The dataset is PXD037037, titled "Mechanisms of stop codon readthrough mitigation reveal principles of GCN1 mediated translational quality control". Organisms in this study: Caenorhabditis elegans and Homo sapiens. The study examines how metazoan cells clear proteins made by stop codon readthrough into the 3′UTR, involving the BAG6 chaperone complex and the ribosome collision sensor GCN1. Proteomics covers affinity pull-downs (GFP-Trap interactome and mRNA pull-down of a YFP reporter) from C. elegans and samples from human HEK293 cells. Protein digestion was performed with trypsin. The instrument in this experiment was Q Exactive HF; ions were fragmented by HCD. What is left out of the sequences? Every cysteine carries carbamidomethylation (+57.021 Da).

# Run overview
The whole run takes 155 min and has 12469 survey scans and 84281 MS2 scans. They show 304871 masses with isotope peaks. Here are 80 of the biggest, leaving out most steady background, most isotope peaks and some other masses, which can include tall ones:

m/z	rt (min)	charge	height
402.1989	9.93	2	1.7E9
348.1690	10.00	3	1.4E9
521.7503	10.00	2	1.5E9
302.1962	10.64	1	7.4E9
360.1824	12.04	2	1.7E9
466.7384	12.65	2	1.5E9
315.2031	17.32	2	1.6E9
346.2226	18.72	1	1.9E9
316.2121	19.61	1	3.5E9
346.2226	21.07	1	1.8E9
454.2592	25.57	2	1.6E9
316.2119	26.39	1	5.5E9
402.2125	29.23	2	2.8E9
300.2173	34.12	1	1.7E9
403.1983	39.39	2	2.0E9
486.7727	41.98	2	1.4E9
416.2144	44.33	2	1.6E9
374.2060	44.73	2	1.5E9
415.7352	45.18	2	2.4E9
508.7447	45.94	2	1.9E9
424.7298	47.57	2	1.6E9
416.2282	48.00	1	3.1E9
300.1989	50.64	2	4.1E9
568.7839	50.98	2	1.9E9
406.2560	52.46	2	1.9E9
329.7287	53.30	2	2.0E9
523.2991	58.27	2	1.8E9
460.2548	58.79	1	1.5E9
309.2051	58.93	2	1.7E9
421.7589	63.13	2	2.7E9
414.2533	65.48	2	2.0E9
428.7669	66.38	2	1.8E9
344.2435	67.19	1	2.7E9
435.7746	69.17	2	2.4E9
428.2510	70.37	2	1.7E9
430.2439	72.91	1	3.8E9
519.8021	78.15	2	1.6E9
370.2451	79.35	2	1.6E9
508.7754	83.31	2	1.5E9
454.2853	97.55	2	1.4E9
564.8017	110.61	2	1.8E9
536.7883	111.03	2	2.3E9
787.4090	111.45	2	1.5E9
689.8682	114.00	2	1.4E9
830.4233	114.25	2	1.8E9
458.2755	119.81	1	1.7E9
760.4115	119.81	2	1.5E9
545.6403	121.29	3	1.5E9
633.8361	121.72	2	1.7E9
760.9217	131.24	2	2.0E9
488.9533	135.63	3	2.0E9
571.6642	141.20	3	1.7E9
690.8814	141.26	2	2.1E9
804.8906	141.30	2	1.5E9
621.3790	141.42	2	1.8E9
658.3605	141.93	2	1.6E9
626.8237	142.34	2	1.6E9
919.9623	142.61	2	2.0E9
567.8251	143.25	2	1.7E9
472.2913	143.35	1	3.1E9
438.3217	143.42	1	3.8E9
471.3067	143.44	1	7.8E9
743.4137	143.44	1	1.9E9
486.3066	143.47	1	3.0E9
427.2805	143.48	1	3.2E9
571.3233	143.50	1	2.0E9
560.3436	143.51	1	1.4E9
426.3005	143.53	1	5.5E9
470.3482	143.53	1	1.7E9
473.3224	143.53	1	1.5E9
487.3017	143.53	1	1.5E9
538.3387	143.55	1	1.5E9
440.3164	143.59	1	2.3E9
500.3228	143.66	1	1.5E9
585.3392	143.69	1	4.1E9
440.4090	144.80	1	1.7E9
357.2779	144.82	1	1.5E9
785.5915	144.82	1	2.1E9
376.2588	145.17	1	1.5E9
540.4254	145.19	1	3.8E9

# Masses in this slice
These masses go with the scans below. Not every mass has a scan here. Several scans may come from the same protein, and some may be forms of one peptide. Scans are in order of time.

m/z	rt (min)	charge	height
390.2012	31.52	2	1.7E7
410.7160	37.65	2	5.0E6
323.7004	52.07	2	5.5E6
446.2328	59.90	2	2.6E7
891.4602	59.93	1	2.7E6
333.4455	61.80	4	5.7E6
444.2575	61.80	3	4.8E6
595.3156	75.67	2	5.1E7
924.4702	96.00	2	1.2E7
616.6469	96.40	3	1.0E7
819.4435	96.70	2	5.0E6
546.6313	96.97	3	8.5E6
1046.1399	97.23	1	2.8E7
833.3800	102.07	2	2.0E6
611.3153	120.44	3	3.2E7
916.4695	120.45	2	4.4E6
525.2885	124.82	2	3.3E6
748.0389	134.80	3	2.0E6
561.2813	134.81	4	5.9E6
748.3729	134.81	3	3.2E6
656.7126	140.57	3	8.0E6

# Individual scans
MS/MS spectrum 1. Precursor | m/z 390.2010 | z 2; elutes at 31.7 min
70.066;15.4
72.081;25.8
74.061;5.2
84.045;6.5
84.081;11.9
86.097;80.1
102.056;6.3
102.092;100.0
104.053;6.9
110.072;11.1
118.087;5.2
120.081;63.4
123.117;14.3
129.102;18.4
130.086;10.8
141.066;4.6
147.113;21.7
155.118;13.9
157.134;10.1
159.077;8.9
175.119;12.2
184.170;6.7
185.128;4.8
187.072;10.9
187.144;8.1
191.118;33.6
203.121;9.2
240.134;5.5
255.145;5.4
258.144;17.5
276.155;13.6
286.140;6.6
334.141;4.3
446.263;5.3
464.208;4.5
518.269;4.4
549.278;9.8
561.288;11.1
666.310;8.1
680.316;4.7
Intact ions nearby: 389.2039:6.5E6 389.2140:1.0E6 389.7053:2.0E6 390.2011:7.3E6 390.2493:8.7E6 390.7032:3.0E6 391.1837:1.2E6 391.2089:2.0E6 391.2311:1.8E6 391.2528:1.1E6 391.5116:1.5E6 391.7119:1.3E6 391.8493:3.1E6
Explained peaks: 72.081 (immonium V); 84.045 (immonium E-H2O); 84.081 (immonium K-NH3); 102.056 (immonium E); 120.081 (immonium F); 129.102 (y1-H2O); 130.086 (y1-NH3); 147.113 (y1); 191.118 (a2); 258.144 (y2-H2O); 276.155 (y2); 286.140 (int DAV); 334.141 (b3); 446.263 (y4); 561.288 (y5)
Best hit: AFDAVEK
Match confidence: 0.95
Other possibilities: none
Protein: Uncharacterized oxidoreductase F53C11.3 (decr-1.1, Q93761)

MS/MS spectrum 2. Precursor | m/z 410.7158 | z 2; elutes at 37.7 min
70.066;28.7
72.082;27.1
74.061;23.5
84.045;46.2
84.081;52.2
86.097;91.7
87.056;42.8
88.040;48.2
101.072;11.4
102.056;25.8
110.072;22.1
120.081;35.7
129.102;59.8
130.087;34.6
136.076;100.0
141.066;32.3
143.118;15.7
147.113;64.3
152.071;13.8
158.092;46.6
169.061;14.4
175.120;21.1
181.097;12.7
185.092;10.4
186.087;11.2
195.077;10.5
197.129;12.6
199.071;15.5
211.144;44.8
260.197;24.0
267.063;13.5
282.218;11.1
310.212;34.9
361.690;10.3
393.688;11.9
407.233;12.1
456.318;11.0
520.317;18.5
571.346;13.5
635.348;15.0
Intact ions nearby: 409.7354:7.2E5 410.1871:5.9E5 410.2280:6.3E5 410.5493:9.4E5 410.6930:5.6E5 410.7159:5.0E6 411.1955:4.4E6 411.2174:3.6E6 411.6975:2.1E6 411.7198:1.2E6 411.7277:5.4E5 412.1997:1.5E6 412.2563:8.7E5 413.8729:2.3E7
Explained peaks: 84.081 (immonium K-NH3); 86.097 (immonium L/I); 87.056 (a1); 88.040 (immonium D); 129.102 (y1-H2O); 130.087 (y1-NH3); 147.113 (y1); 158.092 (a2); 169.061 (b2-NH3); 186.087 (b2); 260.197 (y2); 407.233 (y3); 456.318 (y4-CH4SO); 520.317 (y4); 571.346 (y5-CH4SO); 635.348 (y5)
Best hit: NADLM[+15.9949]IK
Match confidence: 0.99
Other possibilities: none
Protein: Dihydropteridine reductase (qdpr-1, Q9XVJ3)

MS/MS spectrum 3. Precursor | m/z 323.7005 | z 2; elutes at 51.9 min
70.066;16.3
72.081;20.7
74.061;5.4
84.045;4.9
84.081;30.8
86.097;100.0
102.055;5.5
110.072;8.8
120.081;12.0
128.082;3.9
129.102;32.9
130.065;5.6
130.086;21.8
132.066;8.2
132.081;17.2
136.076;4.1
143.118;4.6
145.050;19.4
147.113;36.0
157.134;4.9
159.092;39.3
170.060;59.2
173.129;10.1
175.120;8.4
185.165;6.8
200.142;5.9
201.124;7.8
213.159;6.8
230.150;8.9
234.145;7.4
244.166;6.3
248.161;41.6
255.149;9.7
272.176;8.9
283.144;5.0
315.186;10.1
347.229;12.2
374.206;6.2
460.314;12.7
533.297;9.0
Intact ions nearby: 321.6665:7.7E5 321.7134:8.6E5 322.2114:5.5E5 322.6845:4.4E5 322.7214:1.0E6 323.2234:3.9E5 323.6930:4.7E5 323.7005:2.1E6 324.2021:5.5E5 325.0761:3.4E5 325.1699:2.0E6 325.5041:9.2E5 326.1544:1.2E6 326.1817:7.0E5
Explained peaks: none made
Best hit: no peptide assigned

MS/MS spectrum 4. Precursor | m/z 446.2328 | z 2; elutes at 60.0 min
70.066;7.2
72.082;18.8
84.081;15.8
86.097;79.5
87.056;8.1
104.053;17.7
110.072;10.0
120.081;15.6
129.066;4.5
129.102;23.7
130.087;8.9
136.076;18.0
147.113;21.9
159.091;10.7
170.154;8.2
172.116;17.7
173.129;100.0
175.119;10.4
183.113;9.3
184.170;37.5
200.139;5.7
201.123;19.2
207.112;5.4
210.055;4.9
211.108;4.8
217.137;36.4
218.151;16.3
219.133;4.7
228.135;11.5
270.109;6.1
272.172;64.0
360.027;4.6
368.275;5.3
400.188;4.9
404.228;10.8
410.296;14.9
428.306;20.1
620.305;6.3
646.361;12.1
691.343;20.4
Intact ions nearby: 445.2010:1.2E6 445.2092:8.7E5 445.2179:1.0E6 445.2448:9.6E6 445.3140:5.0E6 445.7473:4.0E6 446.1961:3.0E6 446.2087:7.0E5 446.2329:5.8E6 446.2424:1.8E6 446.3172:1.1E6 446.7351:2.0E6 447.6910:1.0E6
Explained peaks: 84.081 (immonium K-NH3); 86.097 (immonium L/I); 129.102 (y1-H2O); 130.087 (y1-NH3); 147.113 (y1); 159.091 (immonium W); 173.129 (a2); 183.113 (b2-H2O); 200.139 (y2-H2O); 201.123 (b2); 218.151 (y2); 404.228 (y3); 620.305 (y5); 691.343 (y6)
Best hit: SLASEWAK
Match confidence: 0.90
Other possibilities: none
Protein: Uncharacterized oxidoreductase F53C11.3 (decr-1.1, Q93761)

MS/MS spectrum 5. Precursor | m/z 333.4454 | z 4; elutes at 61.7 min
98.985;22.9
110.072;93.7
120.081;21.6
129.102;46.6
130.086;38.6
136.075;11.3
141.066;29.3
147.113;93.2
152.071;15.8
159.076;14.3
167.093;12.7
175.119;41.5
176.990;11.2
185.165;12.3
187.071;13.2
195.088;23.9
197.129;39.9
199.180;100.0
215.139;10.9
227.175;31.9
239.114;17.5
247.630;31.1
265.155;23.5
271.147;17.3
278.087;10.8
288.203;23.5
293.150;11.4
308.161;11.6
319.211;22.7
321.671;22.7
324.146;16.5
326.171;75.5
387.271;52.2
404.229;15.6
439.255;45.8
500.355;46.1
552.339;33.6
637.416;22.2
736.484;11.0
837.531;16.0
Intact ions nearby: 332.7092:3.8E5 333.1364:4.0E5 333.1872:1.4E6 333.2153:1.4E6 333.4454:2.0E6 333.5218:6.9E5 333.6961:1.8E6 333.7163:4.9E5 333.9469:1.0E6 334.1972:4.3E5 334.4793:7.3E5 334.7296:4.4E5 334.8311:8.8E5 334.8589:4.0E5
Explained peaks: 110.072 (immonium H); 175.119 (y1); 288.203 (y2); 319.211 (y5 2+); 387.271 (y3); 500.355 (y4); 637.416 (y5); 736.484 (y6); 837.531 (y7)
Best hit: IADGHTVHLVIR
Match confidence: 0.99
Other possibilities: none
Protein: Ubiquilin (ubql-1, G5EFF7)

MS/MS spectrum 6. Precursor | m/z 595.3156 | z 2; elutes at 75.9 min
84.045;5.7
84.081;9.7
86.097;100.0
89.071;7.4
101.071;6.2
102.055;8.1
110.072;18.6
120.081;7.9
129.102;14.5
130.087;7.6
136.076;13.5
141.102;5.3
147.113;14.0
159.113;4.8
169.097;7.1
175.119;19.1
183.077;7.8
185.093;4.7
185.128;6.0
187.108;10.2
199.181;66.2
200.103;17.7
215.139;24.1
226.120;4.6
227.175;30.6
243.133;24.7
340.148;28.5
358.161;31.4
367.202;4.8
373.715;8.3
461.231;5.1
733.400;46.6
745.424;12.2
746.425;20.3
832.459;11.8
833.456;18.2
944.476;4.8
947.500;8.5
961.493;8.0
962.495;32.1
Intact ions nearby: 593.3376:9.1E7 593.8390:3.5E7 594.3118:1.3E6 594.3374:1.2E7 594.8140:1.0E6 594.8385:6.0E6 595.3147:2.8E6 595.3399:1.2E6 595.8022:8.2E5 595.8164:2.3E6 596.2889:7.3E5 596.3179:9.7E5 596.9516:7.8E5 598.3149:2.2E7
Explained peaks: 84.045 (immonium E-H2O); 86.097 (immonium L/I); 101.071 (immonium Q); 102.055 (immonium E); 136.076 (immonium Y); 141.102 (int PA-CO); 169.097 (int PA); 175.119 (y1); 215.139 (a2); 243.133 (b2); 340.148 (b3-H2O); 358.161 (b3); 367.202 (y6 2+); 733.400 (y6); 832.459 (y7); 947.500 (y8)
Best hit: LEDVPAVYQR
Match confidence: 0.90
Other possibilities: none
Protein: Alcohol dehydrogenase 1 (adh-1, Q17334)

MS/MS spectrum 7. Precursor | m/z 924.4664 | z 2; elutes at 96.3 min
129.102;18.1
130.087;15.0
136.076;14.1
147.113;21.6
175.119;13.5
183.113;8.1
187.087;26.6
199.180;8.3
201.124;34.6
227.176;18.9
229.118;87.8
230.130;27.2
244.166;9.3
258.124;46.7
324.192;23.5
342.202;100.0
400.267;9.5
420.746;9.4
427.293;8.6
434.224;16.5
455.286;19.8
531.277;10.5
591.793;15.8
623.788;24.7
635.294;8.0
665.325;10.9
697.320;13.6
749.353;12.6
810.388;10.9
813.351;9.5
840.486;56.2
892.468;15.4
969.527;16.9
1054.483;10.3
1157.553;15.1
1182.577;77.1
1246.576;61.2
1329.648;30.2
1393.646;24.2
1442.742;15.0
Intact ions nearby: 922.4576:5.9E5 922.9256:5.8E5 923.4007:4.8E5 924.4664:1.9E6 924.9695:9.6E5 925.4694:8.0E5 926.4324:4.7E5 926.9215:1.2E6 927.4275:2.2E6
Explained peaks: 129.102 (y1-H2O); 130.087 (y1-NH3); 147.113 (y1); 199.180 (int LL-CO); 201.124 (a2); 227.176 (int LL); 229.118 (b2); 324.192 (b3-H2O); 342.202 (b3); 427.293 (a4); 434.224 (y4); 455.286 (b4); 591.793 (y11-CH4SO 2+); 623.788 (y11 2+); 665.325 (y12-CH4SO 2+); 697.320 (y12 2+); 892.468 (precursor-CH4SO 2+); 1182.577 (y11-CH4SO); 1246.576 (y11); 1329.648 (y12-CH4SO); 1393.646 (y12)
Best hit: EVLLFPAM[+15.9949]RPEDGTEK
Match confidence: 0.90
Other possibilities: none
Protein: Lysine--tRNA ligase (kars-1, Q22099)

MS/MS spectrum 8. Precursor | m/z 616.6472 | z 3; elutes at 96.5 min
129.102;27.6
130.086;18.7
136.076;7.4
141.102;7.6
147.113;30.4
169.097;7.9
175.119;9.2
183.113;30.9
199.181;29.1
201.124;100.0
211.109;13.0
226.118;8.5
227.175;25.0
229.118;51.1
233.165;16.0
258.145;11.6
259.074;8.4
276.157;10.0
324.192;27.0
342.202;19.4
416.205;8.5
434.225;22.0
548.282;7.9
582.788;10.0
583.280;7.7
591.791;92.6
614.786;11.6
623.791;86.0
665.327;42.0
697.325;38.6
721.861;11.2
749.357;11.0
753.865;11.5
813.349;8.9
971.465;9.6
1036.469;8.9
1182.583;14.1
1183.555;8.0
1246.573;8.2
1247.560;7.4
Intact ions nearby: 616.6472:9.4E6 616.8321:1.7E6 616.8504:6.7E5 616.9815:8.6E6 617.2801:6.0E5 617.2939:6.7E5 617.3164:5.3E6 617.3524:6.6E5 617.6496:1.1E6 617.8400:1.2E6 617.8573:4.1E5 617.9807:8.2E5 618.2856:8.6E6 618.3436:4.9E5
Same neutral mass as scan 7, in a different charge state and at about the same time. The peaks in common include scan 7's b2, b3, y1, y4, y11, y11 2+ and y12 2+.
Explained peaks: 129.102 (y1-H2O); 130.086 (y1-NH3); 141.102 (int PA-CO); 147.113 (y1); 169.097 (int PA); 199.181 (int LL-CO); 201.124 (a2); 211.109 (b2-H2O); 227.175 (int LL); 229.118 (b2); 258.145 (y2-H2O); 276.157 (y2); 324.192 (b3-H2O); 342.202 (b3); 434.225 (y4); 591.791 (y11-CH4SO 2+); 614.786 (y11-H2O 2+); 623.791 (y11 2+); 665.327 (y12-CH4SO 2+); 697.325 (y12 2+); 753.865 (y13 2+); 1182.583 (y11-CH4SO); 1246.573 (y11)
Best hit: EVLLFPAM[+15.9949]RPEDGTEK
Match confidence: 0.90
Other possibilities: none
Protein: Lysine--tRNA ligase (kars-1, Q22099)

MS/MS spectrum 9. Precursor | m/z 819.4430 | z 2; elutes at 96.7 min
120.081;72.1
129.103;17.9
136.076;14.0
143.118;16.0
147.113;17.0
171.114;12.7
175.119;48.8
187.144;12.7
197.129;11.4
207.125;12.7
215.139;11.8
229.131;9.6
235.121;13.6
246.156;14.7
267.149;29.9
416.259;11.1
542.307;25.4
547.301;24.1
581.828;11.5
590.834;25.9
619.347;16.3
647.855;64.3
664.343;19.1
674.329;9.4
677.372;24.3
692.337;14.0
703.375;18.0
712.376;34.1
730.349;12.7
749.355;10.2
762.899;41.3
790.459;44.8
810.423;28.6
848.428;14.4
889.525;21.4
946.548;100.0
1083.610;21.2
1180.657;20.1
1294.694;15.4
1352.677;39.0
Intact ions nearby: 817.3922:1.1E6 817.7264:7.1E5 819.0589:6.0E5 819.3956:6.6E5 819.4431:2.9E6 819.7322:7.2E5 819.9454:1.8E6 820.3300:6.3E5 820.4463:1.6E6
Explained peaks: 120.081 (immonium F); 143.118 (int AV-CO); 171.114 (int AV); 175.119 (y1); 187.144 (a2); 197.129 (b2-H2O); 207.125 (int PH-CO); 215.139 (b2); 229.131 (y2-NH3); 235.121 (int PH); 246.156 (y2); 416.259 (y4); 542.307 (y10 2+); 590.834 (y11 2+); 619.347 (y12 2+); 647.855 (y13 2+); 664.343 (a7); 674.329 (b7-H2O); 677.372 (y6); 692.337 (b7); 703.375 (y14-H2O 2+); 712.376 (y14 2+); 749.355 (b8); 762.899 (y15 2+); 790.459 (y7); 848.428 (b9); 889.525 (y8); 946.548 (y9); 1083.610 (y10); 1180.657 (y11); 1294.694 (y13)
Best hit: LTEGGPHGVINFAVAR
Match confidence: 0.99
Other possibilities: none
Protein: Alcohol dehydrogenase 1 (adh-1, Q17334)

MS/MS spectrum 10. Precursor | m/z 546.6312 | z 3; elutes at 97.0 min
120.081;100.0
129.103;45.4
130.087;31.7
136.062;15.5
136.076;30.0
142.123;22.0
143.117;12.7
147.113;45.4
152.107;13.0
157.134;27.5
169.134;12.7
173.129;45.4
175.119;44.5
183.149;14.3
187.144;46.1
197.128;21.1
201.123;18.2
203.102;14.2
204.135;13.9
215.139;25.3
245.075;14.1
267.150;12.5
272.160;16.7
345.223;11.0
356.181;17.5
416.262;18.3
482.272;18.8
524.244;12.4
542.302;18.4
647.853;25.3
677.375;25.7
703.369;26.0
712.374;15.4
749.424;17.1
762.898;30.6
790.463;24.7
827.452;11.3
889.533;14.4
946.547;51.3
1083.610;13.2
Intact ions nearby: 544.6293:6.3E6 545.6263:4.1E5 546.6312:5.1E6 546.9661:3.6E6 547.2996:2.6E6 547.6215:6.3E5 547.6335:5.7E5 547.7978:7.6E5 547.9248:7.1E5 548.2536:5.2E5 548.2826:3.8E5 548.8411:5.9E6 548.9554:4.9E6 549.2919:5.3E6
Same neutral mass as scan 9, at another charge and at about the same time. Shared peaks include scan 9's y7, y8, y9, y10, y10 2+, y13 2+, y14 2+ and y15 2+.
Explained peaks: 120.081 (immonium F); 175.119 (y1); 187.144 (a2); 197.128 (b2-H2O); 215.139 (b2); 345.223 (y3); 416.262 (y4); 542.302 (y10 2+); 647.853 (y13 2+); 677.375 (y6); 703.369 (y14-H2O 2+); 712.374 (y14 2+); 762.898 (y15 2+); 790.463 (y7); 889.533 (y8); 946.547 (y9); 1083.610 (y10)
Best hit: LTEGGPHGVINFAVAR
Match confidence: 0.99
Other possibilities: none
Protein: Alcohol dehydrogenase 1 (adh-1, Q17334)

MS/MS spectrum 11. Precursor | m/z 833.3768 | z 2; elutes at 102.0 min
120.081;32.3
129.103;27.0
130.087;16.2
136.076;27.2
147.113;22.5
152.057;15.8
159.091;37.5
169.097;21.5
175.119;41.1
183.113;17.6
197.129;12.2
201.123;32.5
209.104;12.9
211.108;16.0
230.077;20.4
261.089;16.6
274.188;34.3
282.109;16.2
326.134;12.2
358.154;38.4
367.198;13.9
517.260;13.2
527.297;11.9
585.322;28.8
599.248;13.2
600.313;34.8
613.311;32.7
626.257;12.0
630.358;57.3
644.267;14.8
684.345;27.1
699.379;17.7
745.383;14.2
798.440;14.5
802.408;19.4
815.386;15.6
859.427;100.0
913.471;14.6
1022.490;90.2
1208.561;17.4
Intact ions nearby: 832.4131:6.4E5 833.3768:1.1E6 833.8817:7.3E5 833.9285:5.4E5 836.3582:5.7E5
Explained peaks: 120.081 (immonium F); 175.119 (y1); 261.089 (b2); 600.313 (y6); 699.379 (y7); 798.440 (y8); 913.471 (y9)
Best hit: MEETDFDVVPAEGAR
Match confidence: 0.90
Other possibilities: none
Protein: Cullin-2 (cul-2, Q17390)

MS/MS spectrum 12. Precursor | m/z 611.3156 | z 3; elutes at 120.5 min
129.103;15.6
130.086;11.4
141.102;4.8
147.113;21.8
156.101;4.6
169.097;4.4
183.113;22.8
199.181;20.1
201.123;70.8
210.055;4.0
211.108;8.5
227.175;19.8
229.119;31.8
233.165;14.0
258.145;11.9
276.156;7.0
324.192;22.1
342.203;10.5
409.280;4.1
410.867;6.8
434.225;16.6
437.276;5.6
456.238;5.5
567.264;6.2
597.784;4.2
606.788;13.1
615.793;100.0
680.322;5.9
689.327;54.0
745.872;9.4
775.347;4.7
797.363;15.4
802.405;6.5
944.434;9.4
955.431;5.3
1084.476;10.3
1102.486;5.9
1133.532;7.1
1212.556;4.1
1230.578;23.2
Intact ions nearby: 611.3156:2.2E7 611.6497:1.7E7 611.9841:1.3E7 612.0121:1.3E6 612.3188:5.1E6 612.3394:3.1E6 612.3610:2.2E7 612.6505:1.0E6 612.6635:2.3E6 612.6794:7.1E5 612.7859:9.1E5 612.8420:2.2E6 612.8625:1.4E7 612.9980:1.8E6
Compared with scan 7, this peptide measures about 15.99 Da lighter. Recurring here: scan 7's b2, b3, y1 and y4. Moved by the same mass, divided by the ion's charge: that scan's y11 to 1230.578, y11 2+ to 615.793, y12 2+ to 689.327.
Explained peaks: 129.103 (y1-H2O); 130.086 (y1-NH3); 141.102 (int PA-CO); 147.113 (y1); 169.097 (int PA); 199.181 (int LL-CO); 201.123 (a2); 211.108 (b2-H2O); 227.175 (int LL); 229.119 (b2); 258.145 (y2-H2O); 276.156 (y2); 324.192 (b3-H2O); 342.203 (b3); 434.225 (y4); 437.276 (b4-H2O); 456.238 (int PAMR); 567.264 (y10 2+); 606.788 (y11-H2O 2+); 615.793 (y11 2+); 680.322 (y12-H2O 2+); 689.327 (y12 2+); 745.872 (y13 2+); 775.347 (y7); 802.405 (y14 2+); 1133.532 (y10); 1230.578 (y11)
Best hit: EVLLFPAMRPEDGTEK
Match confidence: 0.99
Other possibilities: none
Protein: Lysine--tRNA ligase (kars-1, Q22099)

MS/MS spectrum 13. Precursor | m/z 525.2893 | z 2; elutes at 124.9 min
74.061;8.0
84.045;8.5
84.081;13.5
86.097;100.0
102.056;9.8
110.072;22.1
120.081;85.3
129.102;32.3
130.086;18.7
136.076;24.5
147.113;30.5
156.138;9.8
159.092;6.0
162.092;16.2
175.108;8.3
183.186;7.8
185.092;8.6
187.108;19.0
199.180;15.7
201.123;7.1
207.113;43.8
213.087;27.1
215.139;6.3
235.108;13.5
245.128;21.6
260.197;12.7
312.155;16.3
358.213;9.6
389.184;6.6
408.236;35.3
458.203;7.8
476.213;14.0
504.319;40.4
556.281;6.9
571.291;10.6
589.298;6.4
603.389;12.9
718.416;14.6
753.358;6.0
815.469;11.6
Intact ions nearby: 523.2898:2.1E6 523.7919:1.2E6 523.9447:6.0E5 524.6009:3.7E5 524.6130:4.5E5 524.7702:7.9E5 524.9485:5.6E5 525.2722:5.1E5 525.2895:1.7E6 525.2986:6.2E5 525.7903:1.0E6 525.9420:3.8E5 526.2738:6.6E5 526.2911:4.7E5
Explained peaks: 84.081 (immonium K-NH3); 86.097 (immonium L/I); 120.081 (immonium F); 129.102 (y1-H2O); 130.086 (y1-NH3); 147.113 (y1); 185.092 (int SP); 207.113 (a2); 213.087 (int PD); 235.108 (b2); 245.128 (int PF); 260.197 (y2); 312.155 (int PDV); 358.213 (int PFI); 408.236 (y7 2+); 504.319 (y4); 556.281 (int PDVPF); 603.389 (y5); 718.416 (y6); 815.469 (y7)
Best hit: FSPDVPFIK
Match confidence: 0.99
Other possibilities: none
Protein: Cullin-2 (cul-2, Q17390)

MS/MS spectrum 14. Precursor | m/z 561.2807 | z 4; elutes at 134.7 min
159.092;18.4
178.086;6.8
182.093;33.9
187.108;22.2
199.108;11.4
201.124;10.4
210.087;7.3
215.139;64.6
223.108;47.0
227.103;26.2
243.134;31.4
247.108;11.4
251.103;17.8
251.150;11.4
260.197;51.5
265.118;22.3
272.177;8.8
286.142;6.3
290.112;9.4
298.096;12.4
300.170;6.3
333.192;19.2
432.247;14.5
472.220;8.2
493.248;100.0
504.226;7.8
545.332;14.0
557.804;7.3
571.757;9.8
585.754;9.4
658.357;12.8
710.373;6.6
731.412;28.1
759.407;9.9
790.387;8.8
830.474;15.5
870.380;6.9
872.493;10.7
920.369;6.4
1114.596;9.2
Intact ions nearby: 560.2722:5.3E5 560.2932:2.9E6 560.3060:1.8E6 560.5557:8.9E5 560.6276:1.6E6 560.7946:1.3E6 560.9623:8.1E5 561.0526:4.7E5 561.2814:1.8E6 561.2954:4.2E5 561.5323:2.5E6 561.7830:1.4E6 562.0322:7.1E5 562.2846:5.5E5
Explained peaks: 159.092 (immonium W); 215.139 (a2); 243.134 (b2); 260.197 (y2); 286.142 (int LGD); 432.247 (y4); 472.220 (int WLGD); 545.332 (y5); 710.373 (y12 2+); 731.412 (y6); 790.387 (y13 2+); 830.474 (y7)
Best hit: IEYSGICHSDLHVWLGDLK
Match confidence: 0.90
Other possibilities: none
Protein: Alcohol dehydrogenase 1 (adh-1, Q17334)

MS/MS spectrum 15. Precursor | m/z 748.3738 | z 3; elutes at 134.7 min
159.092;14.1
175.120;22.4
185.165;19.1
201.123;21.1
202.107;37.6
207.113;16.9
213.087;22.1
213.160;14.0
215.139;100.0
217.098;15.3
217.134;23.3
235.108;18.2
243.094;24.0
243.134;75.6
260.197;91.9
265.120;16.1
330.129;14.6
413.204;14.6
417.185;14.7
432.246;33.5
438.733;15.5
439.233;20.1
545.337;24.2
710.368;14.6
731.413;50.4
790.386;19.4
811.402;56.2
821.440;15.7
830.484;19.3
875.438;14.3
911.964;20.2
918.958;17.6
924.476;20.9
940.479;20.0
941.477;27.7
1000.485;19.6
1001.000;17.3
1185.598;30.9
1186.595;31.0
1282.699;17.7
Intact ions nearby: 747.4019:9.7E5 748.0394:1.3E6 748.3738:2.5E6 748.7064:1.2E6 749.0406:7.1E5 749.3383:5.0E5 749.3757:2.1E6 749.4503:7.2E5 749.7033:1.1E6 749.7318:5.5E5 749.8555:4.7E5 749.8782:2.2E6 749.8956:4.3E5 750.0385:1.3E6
Explained peaks: 159.092 (immonium W); 215.139 (a2); 243.134 (b2); 260.197 (y2); 432.246 (y4); 545.337 (y5); 710.368 (y12 2+); 731.413 (y6); 790.386 (y13 2+); 830.484 (y7); 875.438 (y15 2+); 918.958 (y16 2+); 1000.485 (y17 2+); 1282.699 (y11)
Best hit: IEYSGICHSDLHVWLGDLK with an M+1 precursor
Match confidence: 0.99
Other possibilities: none
Protein: Alcohol dehydrogenase 1 (adh-1, Q17334)

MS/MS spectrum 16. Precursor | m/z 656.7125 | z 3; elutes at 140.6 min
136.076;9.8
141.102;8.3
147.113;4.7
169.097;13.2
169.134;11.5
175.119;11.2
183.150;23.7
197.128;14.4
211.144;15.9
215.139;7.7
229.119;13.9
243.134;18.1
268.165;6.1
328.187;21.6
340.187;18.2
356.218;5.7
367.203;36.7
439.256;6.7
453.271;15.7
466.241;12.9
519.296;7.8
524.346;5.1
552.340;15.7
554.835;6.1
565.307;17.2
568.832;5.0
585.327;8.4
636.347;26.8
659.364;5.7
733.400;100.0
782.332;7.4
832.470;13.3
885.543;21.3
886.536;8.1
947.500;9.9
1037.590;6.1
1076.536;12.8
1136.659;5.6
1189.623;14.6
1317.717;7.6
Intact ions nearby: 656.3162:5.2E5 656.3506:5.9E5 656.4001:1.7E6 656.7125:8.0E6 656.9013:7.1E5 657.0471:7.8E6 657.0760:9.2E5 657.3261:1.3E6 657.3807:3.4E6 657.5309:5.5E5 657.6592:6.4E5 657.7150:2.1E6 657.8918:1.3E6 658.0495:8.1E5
Relative to scan 6, this peptide measures about 778.50 Da heavier. Recurring here: that scan's y1, y6, y6 2+, y7 and y8. Moved by the same mass: that scan's b3 to 1136.659 (b10 here).
Explained peaks: 136.076 (immonium Y); 141.102 (int PA-CO); 169.097 (int PA); 169.134 (a2); 175.119 (y1); 183.150 (int PL-CO); 197.128 (b2); 211.144 (int PL); 215.139 (int LE-CO); 243.134 (int LE); 268.165 (int VPA); 340.187 (int PLE); 356.218 (int LEL); 367.203 (y6 2+); 439.256 (b4); 453.271 (int PLEL); 466.241 (y3); 524.346 (a5); 552.340 (b5); 565.307 (y4); 568.832 (b10 2+); 636.347 (y5); 659.364 (y11 2+); 733.400 (y6); 832.470 (y7); 947.500 (y8); 1076.536 (y9); 1136.659 (b10); 1189.623 (y10); 1317.717 (y11)
Best hit: VPLELVKLEDVPAVYQR
Match confidence: 0.99
Other possibilities: none
Protein: Alcohol dehydrogenase 1 (adh-1, Q17334)

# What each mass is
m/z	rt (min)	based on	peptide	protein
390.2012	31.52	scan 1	AFDAVEK	decr-1.1
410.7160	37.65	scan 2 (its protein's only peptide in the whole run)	NADLM[+15.9949]IK	qdpr-1 (rests on one peptide)
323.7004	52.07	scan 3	unknown	-
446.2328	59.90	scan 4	SLASEWAK	decr-1.1
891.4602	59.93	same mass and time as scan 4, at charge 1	SLASEWAK	decr-1.1
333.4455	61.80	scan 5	IADGHTVHLVIR	ubql-1
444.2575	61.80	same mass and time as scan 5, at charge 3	IADGHTVHLVIR	ubql-1
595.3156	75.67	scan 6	LEDVPAVYQR	adh-1
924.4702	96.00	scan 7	EVLLFPAM[+15.9949]RPEDGTEK	kars-1
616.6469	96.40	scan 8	EVLLFPAM[+15.9949]RPEDGTEK	kars-1
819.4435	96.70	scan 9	LTEGGPHGVINFAVAR	adh-1
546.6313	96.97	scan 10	LTEGGPHGVINFAVAR	adh-1
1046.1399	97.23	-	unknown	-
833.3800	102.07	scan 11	MEETDFDVVPAEGAR	cul-2
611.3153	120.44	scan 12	EVLLFPAMRPEDGTEK	kars-1
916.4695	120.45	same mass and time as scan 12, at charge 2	EVLLFPAMRPEDGTEK	kars-1
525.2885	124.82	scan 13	FSPDVPFIK	cul-2
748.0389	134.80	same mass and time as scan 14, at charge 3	IEYSGICHSDLHVWLGDLK	adh-1
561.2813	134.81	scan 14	IEYSGICHSDLHVWLGDLK	adh-1
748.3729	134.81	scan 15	IEYSGICHSDLHVWLGDLK with an M+1 precursor	adh-1
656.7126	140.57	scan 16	VPLELVKLEDVPAVYQR	adh-1

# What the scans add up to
- Scans 1 and 4: 2 peptides of Uncharacterized oxidoreductase F53C11.3 (decr-1.1, Q93761). These scans cover residues 94-100 and 191-198 of its 313 residues.
- Scans 6, 9, 10, 14, 15 and 16: 4 peptides of Alcohol dehydrogenase 1 (adh-1, Q17334). These scans cover residues 40-58, 236-251 and 317-333 of its 349 residues.
- Scans 11 and 13: 2 peptides of Cullin-2 (cul-2, Q17390). These scans cover residues 211-225 and 758-766 of its 791 residues.